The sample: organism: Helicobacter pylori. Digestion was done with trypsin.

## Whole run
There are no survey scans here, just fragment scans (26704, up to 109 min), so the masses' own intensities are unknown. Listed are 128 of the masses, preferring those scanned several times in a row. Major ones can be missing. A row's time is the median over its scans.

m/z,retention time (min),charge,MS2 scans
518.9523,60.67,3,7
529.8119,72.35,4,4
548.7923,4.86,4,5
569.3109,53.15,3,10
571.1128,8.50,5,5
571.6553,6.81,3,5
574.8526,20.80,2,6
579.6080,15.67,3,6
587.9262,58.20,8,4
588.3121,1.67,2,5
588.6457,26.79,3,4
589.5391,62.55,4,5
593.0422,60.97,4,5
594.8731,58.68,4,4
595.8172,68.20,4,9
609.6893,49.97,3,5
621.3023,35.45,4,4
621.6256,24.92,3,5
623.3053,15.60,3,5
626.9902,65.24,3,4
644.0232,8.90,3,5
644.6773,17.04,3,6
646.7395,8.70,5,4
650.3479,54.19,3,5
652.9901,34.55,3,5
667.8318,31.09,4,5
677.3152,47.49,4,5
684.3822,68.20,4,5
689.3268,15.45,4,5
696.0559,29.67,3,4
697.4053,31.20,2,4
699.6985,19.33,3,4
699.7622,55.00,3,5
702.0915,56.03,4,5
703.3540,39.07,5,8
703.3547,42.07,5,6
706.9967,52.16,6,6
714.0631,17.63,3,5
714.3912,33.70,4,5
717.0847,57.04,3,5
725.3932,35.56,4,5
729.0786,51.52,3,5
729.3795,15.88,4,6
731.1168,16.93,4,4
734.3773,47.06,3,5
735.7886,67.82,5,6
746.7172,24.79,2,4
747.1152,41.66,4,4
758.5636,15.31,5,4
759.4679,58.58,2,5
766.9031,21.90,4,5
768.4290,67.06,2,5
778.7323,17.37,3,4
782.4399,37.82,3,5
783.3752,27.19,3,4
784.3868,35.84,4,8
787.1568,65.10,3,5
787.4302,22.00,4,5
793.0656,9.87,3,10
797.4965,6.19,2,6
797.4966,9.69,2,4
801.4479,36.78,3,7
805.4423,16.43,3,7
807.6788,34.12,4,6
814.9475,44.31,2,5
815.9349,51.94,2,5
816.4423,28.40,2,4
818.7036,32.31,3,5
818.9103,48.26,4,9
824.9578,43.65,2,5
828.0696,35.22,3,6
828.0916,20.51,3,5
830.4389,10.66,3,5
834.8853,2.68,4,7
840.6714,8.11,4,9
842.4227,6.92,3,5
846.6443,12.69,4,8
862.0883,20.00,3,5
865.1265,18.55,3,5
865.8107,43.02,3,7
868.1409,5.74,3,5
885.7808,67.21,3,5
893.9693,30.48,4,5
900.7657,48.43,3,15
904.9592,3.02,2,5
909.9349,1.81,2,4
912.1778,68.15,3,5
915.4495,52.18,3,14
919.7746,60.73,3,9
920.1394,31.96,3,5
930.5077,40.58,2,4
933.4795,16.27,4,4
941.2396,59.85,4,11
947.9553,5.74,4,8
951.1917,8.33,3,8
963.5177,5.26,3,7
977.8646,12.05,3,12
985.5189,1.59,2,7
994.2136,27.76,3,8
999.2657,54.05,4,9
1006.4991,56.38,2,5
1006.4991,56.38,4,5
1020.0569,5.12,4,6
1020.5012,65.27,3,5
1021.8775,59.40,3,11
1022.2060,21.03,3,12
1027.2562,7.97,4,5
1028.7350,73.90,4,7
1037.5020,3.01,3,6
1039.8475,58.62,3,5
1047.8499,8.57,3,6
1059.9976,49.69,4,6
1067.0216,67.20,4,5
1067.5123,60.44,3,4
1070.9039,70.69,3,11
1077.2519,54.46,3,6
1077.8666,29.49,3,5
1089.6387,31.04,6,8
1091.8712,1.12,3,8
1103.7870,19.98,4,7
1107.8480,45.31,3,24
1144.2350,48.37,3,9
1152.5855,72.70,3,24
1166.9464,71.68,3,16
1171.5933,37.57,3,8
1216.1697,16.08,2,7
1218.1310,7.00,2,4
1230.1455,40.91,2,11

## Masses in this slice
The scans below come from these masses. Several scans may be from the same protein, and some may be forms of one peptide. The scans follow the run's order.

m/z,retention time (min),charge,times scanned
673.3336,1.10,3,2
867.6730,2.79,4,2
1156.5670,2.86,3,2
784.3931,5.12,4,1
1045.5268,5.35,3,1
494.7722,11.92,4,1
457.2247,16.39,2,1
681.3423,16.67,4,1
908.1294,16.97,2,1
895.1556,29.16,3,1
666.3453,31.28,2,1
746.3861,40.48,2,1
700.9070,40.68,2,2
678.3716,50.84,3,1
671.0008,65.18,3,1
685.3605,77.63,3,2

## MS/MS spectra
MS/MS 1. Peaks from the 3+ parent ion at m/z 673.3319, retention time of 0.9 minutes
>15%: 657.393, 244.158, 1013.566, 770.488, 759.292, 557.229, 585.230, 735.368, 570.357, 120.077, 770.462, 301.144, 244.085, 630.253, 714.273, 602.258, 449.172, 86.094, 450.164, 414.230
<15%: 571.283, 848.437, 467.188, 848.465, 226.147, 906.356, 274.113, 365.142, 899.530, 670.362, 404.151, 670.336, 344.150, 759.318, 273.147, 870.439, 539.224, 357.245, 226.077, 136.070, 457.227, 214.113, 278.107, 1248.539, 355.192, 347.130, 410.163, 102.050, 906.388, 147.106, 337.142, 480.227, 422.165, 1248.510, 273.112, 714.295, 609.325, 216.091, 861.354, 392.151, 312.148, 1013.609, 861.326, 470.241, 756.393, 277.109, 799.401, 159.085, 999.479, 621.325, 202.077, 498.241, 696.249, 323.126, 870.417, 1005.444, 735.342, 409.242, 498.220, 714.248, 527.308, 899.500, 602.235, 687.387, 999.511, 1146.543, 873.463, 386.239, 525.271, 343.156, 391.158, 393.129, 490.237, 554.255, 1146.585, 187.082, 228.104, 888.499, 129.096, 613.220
Assigned peaks:
immonium L/I 86.094
immonium F 120.077
y1 147.106
immonium W 159.085
b2 202.077
y2-H2O 226.147
y2 244.158
b3 273.112
y3 357.245
b8-H2O 799.401
y16++ 873.463
b11 1146.543
Leading candidate: NSALVFNAMTPWANGSIPK
Probability: 40%
Other possibilities: none
Source protein: Toxin (F7218_05675, A0A7K1P1H8), if the peptide is right

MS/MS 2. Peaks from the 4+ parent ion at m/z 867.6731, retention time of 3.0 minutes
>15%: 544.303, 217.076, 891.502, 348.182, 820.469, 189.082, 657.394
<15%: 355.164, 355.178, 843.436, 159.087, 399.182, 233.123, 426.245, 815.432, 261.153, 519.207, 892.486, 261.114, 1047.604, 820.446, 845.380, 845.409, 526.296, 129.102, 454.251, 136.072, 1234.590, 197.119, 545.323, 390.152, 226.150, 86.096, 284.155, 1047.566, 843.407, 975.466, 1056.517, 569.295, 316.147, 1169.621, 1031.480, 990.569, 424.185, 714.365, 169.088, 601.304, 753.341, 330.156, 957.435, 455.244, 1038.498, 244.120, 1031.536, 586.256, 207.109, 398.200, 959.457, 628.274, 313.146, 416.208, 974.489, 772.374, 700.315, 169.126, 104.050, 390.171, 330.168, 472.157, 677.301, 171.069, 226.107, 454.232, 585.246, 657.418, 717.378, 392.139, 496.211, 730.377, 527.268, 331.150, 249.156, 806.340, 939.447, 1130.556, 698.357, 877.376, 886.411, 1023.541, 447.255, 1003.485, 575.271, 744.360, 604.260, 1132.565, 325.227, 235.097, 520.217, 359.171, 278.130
Assigned peaks:
immonium L/I 86.096
immonium M 104.050
y1-H2O 129.102
a2 189.082
b2 217.076
int. PK 226.150
y2-NH3 244.120
y2 261.153
int. PVS 284.155
int. LSD 316.147
int. PKV 325.227
b3 330.168
y3-NH3 331.150
y3 348.182
int. DAPA 355.164
int. PAW 355.178
int. MGVA 359.171
int. PYE 390.171
int. FED 392.139
int. PVSN 398.200
b4-H2O 399.182
y4 447.255
int. PAWV 454.251
int. PYEE 519.207
int. PYEE M+1 520.217
y5-H2O 526.296
y5-NH3 527.268
y5 544.303
b6-H2O 585.246
int. PAWVF 601.304
y6 657.394
b7 700.315
b8-H2O 753.341
y7 820.446
b16++ 886.411
y8 891.502
b9-H2O 939.447
b9 957.435
y9 990.569
b10-H2O 1038.498
y10 1047.566
b10 1056.517
Leading candidate: SELSDAPAWVFEDPKVPYEEMGVAYIPVSNK
Probability: 99%
Other possibilities: none
Source protein: a variant or close relative of Uncharacterized protein (B0X69_02075, A0A2A6TCI9)

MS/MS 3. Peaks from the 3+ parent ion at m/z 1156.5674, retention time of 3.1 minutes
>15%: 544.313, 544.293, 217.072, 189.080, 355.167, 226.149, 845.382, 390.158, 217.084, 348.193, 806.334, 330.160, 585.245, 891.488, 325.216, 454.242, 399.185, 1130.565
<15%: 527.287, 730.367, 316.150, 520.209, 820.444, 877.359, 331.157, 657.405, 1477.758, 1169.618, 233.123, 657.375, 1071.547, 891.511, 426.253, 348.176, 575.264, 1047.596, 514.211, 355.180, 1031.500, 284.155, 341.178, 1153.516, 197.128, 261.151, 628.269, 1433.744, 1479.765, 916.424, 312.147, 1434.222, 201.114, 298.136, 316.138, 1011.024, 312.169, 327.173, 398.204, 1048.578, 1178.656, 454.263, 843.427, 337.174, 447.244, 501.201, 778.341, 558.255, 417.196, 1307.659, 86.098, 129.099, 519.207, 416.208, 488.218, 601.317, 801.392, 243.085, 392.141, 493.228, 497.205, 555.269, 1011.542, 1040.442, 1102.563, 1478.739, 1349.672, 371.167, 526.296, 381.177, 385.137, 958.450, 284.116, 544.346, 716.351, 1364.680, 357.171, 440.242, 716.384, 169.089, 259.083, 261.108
The same neutral mass as scan 2, at another charge and at about the same time. Shared peaks include scan 2's b3, y2, y4, y5, y6, y7 and y8.
Assigned peaks:
immonium L/I 86.098
y1-H2O 129.099
a2 189.080
b2 217.084
y2 261.151
int. PVS 284.155
int. LSD-H2O 298.136
b3-H2O 312.147
int. LSD 316.150
b3 330.160
y3-NH3 331.157
int. DPK 341.178
y3 348.193
int. PAW 355.180
int. PYE 390.158
int. FED 392.141
int. PVSN 398.204
b4-H2O 399.185
b4 417.196
int. DPKV 440.242
y4 447.244
int. PAWV 454.242
b5-H2O 514.211
int. PYEE 519.207
y5-H2O 526.296
y5-NH3 527.287
y5 544.313
b6-H2O 585.245
int. PAWVF 601.317
y6 657.405
y7 820.444
y8 891.488
y18++ 1011.024
y18++ M+1 1011.542
y10 1047.596
y11 1178.656
y12 1307.659
Leading candidate: SELSDAPAWVFEDPKVPYEEMGVAYIPVSNK
Probability: 90%
Other possibilities: none
Source protein: a variant or close relative of Uncharacterized protein (B0X69_02075, A0A2A6TCI9)

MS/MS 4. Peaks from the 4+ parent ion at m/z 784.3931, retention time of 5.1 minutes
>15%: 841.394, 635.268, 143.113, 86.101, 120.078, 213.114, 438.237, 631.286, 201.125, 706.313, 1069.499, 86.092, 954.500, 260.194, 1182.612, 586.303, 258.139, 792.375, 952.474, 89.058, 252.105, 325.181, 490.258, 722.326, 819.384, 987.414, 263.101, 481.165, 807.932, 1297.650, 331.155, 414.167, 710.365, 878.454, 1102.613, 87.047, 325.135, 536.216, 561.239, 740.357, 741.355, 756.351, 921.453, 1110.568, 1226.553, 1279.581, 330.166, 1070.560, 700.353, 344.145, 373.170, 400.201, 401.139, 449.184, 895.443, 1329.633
Assigned peaks:
a1 143.113
b2 258.139
y2 260.194
int. DLT 330.166
int. DDL 344.145
b3 373.170
y4 490.258
b5 635.268
b6 706.313
y6-H2O 722.326
y6 740.357
b7 819.384
y7 841.394
y16-H2O++ 895.443
y25+++ 921.453
y8 954.500
y9 1069.499
y19-H2O++ 1070.560
y10 1182.612
y11-NH3 1279.581
Leading candidate: (+57.02)-LSDFDAIASNHVSITPLNLDLTSYDDLK
Probability: 35%
Other possibilities: none
Source protein: 5'-nucleotidase SurE (surE, A0AB37UYU7), if the peptide is right

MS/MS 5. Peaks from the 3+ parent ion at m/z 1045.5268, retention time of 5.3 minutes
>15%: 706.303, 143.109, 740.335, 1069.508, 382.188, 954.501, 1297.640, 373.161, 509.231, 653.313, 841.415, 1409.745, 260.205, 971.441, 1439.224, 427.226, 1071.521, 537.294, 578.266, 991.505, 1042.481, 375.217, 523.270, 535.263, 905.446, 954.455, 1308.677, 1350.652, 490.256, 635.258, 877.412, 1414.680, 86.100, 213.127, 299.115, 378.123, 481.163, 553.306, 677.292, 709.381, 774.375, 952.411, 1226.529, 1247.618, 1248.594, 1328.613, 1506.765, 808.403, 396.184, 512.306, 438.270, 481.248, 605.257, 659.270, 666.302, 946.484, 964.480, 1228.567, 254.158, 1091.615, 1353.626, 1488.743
Assigned peaks:
y2 260.205
b3 373.161
y3 375.217
int. PLNL 438.270
int. SYDD 481.163
y4 490.256
y9++ 535.263
int. PLNLD 553.306
b5 635.258
y5 653.313
b6 706.303
y6 740.335
y7 841.415
y8 954.455
y9 1069.508
b11 1228.567
y12 1409.745
b13 1414.680
y26++ 1439.224
y13-H2O 1488.743
y13 1506.765
Leading candidate: (+57.02)-LSDFDAIASNHVSITPLNLDLTSYDDLK
Probability: 55%
Other possibilities: LSD(+57.02)FDAIASNHVSITPLNLDLTSYDDLK - 10%
Source protein: 5'-nucleotidase SurE (surE, A0AB37UYU7), if the peptide is right

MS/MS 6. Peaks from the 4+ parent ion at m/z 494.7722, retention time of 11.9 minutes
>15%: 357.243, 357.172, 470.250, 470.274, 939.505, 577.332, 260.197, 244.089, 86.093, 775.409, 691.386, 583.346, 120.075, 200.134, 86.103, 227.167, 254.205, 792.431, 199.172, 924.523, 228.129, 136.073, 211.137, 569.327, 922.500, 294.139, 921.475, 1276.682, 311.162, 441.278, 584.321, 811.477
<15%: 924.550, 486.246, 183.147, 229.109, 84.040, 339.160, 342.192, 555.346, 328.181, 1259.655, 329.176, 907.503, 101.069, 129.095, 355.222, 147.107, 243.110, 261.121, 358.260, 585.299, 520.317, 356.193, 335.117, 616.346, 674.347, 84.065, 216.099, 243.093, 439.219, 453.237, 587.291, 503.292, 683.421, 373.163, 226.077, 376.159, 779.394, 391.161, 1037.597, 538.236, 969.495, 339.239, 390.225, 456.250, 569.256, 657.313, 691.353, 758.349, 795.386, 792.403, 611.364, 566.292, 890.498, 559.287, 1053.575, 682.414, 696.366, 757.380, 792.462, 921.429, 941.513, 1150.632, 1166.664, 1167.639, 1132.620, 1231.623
Assigned peaks:
a1 86.093
immonium Q 101.069
immonium Y 136.073
b2 227.167
y2 260.197
int. DLV 328.181
y3-H2O 339.239
b3 355.222
int. QNI 356.193
int. IQD 357.172
y3 357.243
b4-NH3 453.237
int. QDLV 456.250
b4 470.250
y4-NH3 503.292
y4 520.317
a5 555.346
y5 577.332
b5 583.346
y6-NH3 674.347
b6 682.414
y6 691.386
y7-NH3 775.409
y7 792.431
b7-H2O 792.462
b8-NH3 907.503
y8-H2O 921.475
y8-NH3 922.500
b8 924.523
y8 939.505
b9 1037.597
y10 1166.664
b10-NH3 1167.639
y11-H2O 1276.682
Leading candidate: IIQDLVQNIFTNGYPLK
Probability: 99%
Other possibilities: none
Source protein: a variant or close relative of 5'-nucleotidase SurE (surE, A0AB37UYU7)

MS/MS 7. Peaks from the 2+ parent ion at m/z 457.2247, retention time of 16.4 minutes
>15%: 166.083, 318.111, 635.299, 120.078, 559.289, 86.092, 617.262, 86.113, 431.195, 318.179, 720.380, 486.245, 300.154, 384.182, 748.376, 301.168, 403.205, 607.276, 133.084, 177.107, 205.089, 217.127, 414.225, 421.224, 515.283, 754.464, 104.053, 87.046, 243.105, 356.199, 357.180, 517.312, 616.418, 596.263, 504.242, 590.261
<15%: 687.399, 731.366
Assigned peaks:
immonium M 104.053
immonium F 120.078
y1 166.083
a2 177.107
b2 205.089
int. IGE 300.154
int. GEM 318.111
b3 318.179
b4-H2O 357.180
int. IGEM 431.195
b5-H2O 486.245
b5 504.242
y5 596.263
b6-H2O 617.262
b6 635.299
a7 720.380
b7 748.376
Leading candidate: GFIGEMIF
Probability: 99%
Other possibilities: none
Source protein: Tryptophan synthase alpha chain (trpA, A0A7K1NZY8)

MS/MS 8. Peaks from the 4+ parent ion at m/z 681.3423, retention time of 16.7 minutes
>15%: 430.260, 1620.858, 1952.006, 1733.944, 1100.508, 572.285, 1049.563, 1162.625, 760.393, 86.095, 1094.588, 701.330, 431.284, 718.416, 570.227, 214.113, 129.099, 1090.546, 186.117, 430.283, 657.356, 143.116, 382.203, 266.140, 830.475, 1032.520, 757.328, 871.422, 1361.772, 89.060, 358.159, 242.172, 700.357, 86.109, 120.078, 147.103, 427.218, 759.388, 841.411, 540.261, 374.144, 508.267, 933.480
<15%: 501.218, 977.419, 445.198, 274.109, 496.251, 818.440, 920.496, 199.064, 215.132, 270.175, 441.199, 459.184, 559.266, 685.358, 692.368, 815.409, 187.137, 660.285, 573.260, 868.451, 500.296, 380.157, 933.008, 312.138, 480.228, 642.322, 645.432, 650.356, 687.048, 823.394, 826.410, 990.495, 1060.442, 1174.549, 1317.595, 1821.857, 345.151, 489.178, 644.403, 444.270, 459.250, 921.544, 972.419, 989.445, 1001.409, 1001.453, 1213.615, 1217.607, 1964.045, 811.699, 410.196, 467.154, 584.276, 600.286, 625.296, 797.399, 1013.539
Assigned peaks:
immonium L/I 86.095
a3 186.117
b3 214.113
int. GYH 358.159
b5-NH3 410.196
b5 427.218
y4 430.260
b6-NH3 570.227
y6 644.403
y11++ 650.356
b7 700.357
y13++ 760.393
b9-NH3 841.411
y8 920.496
y16++ 933.008
b10-NH3 972.419
b10 989.445
y9-NH3 1032.520
y9 1049.563
b20++ 1090.546
y10 1162.625
y14 1620.858
y15 1733.944
y17 1952.006
Leading candidate: GGVNVC(+57.02)LASMLTGYHIEFETIPSVK
Probability: 99%
Other possibilities: none
Source protein: Transcription termination/antitermination protein NusA (nusA, P55977)

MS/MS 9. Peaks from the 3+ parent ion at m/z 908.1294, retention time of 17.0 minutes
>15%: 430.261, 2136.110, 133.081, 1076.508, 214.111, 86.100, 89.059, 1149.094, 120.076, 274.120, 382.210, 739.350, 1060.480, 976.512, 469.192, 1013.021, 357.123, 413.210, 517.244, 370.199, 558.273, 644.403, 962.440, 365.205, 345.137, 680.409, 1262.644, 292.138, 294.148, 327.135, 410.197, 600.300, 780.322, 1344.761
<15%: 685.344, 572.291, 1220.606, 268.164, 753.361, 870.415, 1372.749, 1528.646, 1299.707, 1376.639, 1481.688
Same neutral mass as scan 8, in a different charge state and at about the same time. The peaks in common include scan 8's b3, y4 and y6.
Assigned peaks:
b3 214.111
b5-NH3 410.197
y4 430.261
y6 644.403
b8-H2O 753.361
y17++ 976.512
y11 1299.707
y19 2136.110
Leading candidate: GGVNVC(+57.02)LASMLTGYHIEFETIPSVK
Probability: 90%
Other possibilities: none
Source protein: Transcription termination/antitermination protein NusA (nusA, P55977)

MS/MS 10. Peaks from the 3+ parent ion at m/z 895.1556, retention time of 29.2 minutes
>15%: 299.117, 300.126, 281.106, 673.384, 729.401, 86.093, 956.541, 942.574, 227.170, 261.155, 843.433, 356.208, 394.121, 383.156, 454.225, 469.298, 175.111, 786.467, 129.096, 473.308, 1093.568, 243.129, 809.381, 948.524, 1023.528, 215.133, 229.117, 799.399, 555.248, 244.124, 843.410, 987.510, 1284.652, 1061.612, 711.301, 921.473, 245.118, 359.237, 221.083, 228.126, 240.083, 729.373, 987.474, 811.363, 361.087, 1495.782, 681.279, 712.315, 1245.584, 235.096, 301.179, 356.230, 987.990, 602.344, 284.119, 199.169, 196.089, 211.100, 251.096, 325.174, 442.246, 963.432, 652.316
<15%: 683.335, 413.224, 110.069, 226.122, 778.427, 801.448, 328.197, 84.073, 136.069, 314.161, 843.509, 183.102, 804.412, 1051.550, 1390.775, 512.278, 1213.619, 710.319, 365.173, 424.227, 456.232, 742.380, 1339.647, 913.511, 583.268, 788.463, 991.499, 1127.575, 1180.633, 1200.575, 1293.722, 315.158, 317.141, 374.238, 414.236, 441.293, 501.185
Assigned peaks:
a1 86.093
immonium H 110.069
b2 227.170
b3 356.208
y7-H2O++ 413.224
b4 469.298
y6 729.401
y7 843.433
y8 956.541
y17++ 987.474
y17++ M+1 987.990
y18++ 1051.550
y9 1093.568
y10 1180.633
y11 1293.722
b12 1390.775
y13 1495.782
Leading candidate: LLELLKPFSFSDLSHLNPTQLDR
Probability: 99%
Other possibilities: none
Source protein: Glutamate--tRNA ligase (gltX, A0AAE7TSF7)

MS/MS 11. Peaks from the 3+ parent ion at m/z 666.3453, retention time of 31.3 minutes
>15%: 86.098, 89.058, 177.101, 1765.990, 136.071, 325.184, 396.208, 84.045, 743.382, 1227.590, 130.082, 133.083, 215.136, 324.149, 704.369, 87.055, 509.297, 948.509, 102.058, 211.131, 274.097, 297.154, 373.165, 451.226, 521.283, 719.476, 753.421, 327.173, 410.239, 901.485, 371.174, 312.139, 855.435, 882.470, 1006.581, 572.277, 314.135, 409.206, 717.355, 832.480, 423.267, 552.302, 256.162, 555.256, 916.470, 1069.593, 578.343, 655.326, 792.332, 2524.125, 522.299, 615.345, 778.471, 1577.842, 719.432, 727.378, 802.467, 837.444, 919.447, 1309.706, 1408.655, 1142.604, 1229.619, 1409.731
Assigned peaks:
immonium E-H2O 84.045
immonium L/I 86.098
immonium N 87.055
y1-NH3 130.082
immonium Y 136.071
b2 215.136
b8-H2O 837.444
b8 855.435
y16++ 948.509
y9 1142.604
b11 1229.619
Leading candidate: TLGIQNVENFINTWYGK
Probability: 55%
Other possibilities: none
Source protein: a variant or close relative of Toxin (F7218_05675, A0A7K1P1H8), if the peptide is right

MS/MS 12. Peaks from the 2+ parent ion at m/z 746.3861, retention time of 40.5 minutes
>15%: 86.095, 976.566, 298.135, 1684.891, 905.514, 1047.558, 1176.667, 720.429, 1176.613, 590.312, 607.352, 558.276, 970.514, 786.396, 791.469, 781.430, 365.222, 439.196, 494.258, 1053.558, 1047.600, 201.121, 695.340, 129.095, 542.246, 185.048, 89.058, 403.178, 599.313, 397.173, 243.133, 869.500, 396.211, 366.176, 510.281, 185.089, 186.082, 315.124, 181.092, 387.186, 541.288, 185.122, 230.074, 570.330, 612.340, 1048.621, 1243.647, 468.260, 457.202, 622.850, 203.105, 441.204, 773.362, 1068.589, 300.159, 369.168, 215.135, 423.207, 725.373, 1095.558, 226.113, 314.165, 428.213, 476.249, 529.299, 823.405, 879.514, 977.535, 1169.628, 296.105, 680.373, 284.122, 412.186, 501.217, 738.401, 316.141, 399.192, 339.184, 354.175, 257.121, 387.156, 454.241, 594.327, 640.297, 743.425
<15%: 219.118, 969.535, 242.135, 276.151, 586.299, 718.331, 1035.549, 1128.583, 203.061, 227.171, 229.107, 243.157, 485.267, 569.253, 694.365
Assigned peaks:
immonium L/I 86.095
b2 203.061
int. AAN 257.121
b3-H2O 298.135
b3 316.141
y3 365.222
y4-H2O 476.249
y4 494.258
b6-H2O 569.253
y5-NH3 590.312
y5 607.352
y13-NH3++ 680.373
y6 720.429
y7 791.469
y8 905.514
y9 976.566
y10 1047.600
y10 M+1 1048.621
y11 1176.613
Leading candidate: N(+0.98)SIEAANAIIEAFK
Probability: 98%
Other possibilities: none
Source protein: a variant or close relative of Glutamate--tRNA ligase (gltX, A0AAE7TSF7)

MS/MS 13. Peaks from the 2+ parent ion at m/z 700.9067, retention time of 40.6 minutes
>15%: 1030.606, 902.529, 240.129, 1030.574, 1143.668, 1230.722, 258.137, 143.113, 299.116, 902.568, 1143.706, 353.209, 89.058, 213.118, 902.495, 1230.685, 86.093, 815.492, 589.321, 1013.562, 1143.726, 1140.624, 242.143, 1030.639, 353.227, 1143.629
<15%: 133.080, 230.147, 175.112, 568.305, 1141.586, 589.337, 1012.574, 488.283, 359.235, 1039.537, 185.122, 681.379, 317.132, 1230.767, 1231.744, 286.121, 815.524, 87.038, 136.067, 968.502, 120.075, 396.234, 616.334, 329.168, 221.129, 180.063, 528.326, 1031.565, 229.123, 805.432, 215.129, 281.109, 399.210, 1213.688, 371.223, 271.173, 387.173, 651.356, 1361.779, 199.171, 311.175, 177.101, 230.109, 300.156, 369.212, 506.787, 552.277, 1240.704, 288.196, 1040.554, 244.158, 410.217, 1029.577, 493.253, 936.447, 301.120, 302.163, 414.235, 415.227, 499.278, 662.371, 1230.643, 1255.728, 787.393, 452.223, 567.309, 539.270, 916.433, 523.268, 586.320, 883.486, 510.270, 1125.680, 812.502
Assigned peaks:
a1 143.113
y1 175.112
a2 230.147
b2-H2O 240.129
b2 258.137
y2-NH3 271.173
y2 288.196
b3-H2O 353.227
y3 359.235
b3 371.223
y4 488.283
b4 499.278
y9-H2O++ 506.787
b5-H2O 568.305
b5 586.320
y5 589.337
b6-H2O 681.379
b7 812.502
y7 815.492
y8 902.529
y9-H2O 1012.574
y9-NH3 1013.562
y9 1030.574
y9 M+1 1031.565
y10-H2O 1125.680
y10 1143.668
y11-NH3 1213.688
y11 1230.722
y11 M+1 1231.744
Leading candidate: (+57.02)-LSIQSILTEALR
Probability: 85%
Other possibilities: none
Source protein: ABC transporter ATP-binding protein (F7218_00745, A0A7K1NYK4)

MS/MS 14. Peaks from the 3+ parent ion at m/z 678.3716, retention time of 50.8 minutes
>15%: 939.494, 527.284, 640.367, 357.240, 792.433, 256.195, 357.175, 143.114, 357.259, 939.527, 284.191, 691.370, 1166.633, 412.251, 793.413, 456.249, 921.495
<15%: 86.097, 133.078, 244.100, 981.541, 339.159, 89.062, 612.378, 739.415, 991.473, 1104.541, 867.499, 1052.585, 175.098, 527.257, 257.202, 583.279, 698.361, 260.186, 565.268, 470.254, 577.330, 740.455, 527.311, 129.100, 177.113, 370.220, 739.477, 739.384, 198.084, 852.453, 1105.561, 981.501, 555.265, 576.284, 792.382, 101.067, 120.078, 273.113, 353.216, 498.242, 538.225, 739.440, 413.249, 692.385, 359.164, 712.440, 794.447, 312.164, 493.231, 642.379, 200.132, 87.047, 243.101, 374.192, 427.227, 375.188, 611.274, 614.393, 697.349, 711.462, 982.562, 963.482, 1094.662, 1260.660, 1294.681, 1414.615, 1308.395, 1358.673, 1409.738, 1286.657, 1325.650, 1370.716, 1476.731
Against scan 6, the neutral mass is about 57.03 Da heavier. The peaks in common include that scan's y5, y6, y7 and y8. Shifted by that mass: scan 6's b2 to 284.191, b3 to 412.251, b4 to 527.284, b5 to 640.367, b6 to 739.440.
Assigned peaks:
immonium L/I 86.097
y1-H2O 129.100
a1 143.114
a2 256.195
a2 M+1 257.202
b2 284.191
int. IQD 357.175
y3 357.259
b3 412.251
b3 M+1 413.249
int. QDLV 456.249
y8++ 470.254
b4 527.284
y5 577.330
a5 612.378
b5 640.367
y6 691.370
y6 M+1 692.385
b6 739.440
y7 792.433
b7 867.499
y8-H2O 921.495
y8 939.494
b8 981.541
y9 1052.585
y10 1166.633
y11 1294.681
Leading candidate: (+57.02)-IIQDLVQNIFTNGYPLK
Probability: 75%
Other possibilities: none
Source protein: a variant or close relative of 5'-nucleotidase SurE (surE, A0AB37UYU7), if the peptide is right

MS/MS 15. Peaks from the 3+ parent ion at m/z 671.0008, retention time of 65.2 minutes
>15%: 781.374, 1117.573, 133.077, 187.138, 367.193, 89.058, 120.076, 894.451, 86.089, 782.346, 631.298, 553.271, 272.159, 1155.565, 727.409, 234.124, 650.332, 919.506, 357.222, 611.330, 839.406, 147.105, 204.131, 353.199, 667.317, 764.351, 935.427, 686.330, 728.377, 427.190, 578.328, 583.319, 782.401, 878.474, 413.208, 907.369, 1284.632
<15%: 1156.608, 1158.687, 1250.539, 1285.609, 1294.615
Assigned peaks:
a2 187.138
y2 204.131
b3 272.159
y3 367.193
y4 553.271
y5 667.317
b7 727.409
y6-NH3 764.351
y6 781.374
b8-NH3 839.406
y7 894.451
b10 1117.573
y9 1155.565
y10 1284.632
Leading candidate: TLGIENVENFINNWYGK
Probability: 99%
Other possibilities: none
Source protein: Toxin (F7218_05675, A0A7K1P1H8)

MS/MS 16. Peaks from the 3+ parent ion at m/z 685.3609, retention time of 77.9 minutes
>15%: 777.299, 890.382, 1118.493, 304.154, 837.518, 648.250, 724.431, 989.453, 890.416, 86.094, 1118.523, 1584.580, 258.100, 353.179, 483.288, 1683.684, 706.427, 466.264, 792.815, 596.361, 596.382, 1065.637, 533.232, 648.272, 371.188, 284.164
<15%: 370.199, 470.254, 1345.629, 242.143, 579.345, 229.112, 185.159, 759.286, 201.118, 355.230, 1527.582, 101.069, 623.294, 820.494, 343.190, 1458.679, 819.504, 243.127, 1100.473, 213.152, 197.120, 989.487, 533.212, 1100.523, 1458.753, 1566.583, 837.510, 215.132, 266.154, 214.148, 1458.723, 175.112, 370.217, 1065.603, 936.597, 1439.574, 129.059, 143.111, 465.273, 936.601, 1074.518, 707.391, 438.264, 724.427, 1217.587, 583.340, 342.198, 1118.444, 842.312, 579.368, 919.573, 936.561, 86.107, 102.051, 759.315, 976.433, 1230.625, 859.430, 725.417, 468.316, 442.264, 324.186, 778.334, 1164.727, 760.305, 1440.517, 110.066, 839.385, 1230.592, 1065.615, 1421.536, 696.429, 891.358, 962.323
Assigned peaks:
immonium L/I 86.094
a1 101.069
a2 214.148
b2 242.143
y2 304.154
int. LVE 342.198
b3-NH3 353.179
int. LQL 355.230
b3 370.217
b4-H2O 465.273
b4-NH3 466.264
int. LQLI 468.316
int. QLVE 470.254
b4 483.288
y4 533.232
b5-NH3 579.345
b5 596.382
y5 648.250
b6-H2O 706.427
b6-NH3 707.391
b6 724.431
y6-H2O 759.286
y6 777.299
b7-H2O 819.504
b7-NH3 820.494
b7 837.518
y7 890.382
b8-NH3 919.573
b8 936.597
y8 989.453
b9 1065.637
y9-H2O 1100.473
y9 1118.493
b10 1164.727
y10 1217.587
y12 1458.723
Leading candidate: QLQLIQLVEVLEDNDER
Probability: 99%
Other possibilities: none
Source protein: a variant or close relative of Transcription termination/antitermination protein NusA (nusA, P55977)

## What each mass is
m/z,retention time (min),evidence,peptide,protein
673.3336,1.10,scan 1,NSALVFNAMTPWANGSIPK (only a guess),"Toxin (A0A7K1P1H8), if the peptide is right"
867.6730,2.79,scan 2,SELSDAPAWVFEDPKVPYEEMGVAYIPVSNK,a variant or close relative of Uncharacterized protein (A0A2A6TCI9)
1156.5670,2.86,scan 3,SELSDAPAWVFEDPKVPYEEMGVAYIPVSNK,a variant or close relative of Uncharacterized protein (A0A2A6TCI9)
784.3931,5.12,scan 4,(+57.02)-LSDFDAIASNHVSITPLNLDLTSYDDLK (only a guess),"surE, if the peptide is right"
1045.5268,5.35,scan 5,(+57.02)-LSDFDAIASNHVSITPLNLDLTSYDDLK (uncertain),"surE, if the peptide is right"
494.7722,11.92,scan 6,IIQDLVQNIFTNGYPLK,a variant or close relative of surE
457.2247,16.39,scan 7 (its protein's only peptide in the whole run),GFIGEMIF,trpA (rests on one peptide)
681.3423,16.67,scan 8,GGVNVC(+57.02)LASMLTGYHIEFETIPSVK,nusA
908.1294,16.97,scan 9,GGVNVC(+57.02)LASMLTGYHIEFETIPSVK,nusA
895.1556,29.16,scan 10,LLELLKPFSFSDLSHLNPTQLDR,gltX
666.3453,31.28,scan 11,TLGIQNVENFINTWYGK (uncertain),"a variant or close relative of Toxin (A0A7K1P1H8), if the peptide is right"
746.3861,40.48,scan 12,N(+0.98)SIEAANAIIEAFK,a variant or close relative of gltX
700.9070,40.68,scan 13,(+57.02)-LSIQSILTEALR,ABC transporter ATP-binding protein (A0A7K1NYK4)
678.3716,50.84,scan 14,(+57.02)-IIQDLVQNIFTNGYPLK (uncertain),"a variant or close relative of surE, if the peptide is right"
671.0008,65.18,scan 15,TLGIENVENFINNWYGK,Toxin (A0A7K1P1H8)
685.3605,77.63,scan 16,QLQLIQLVEVLEDNDER,a variant or close relative of nusA

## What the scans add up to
- Scans 8, 9 and 16: 2 peptides of Transcription termination/antitermination protein NusA (nusA, P55977) or of its close relatives.
- Scans 10 and 12: 2 peptides of Glutamate--tRNA ligase (gltX, A0AAE7TSF7) or of its close relatives.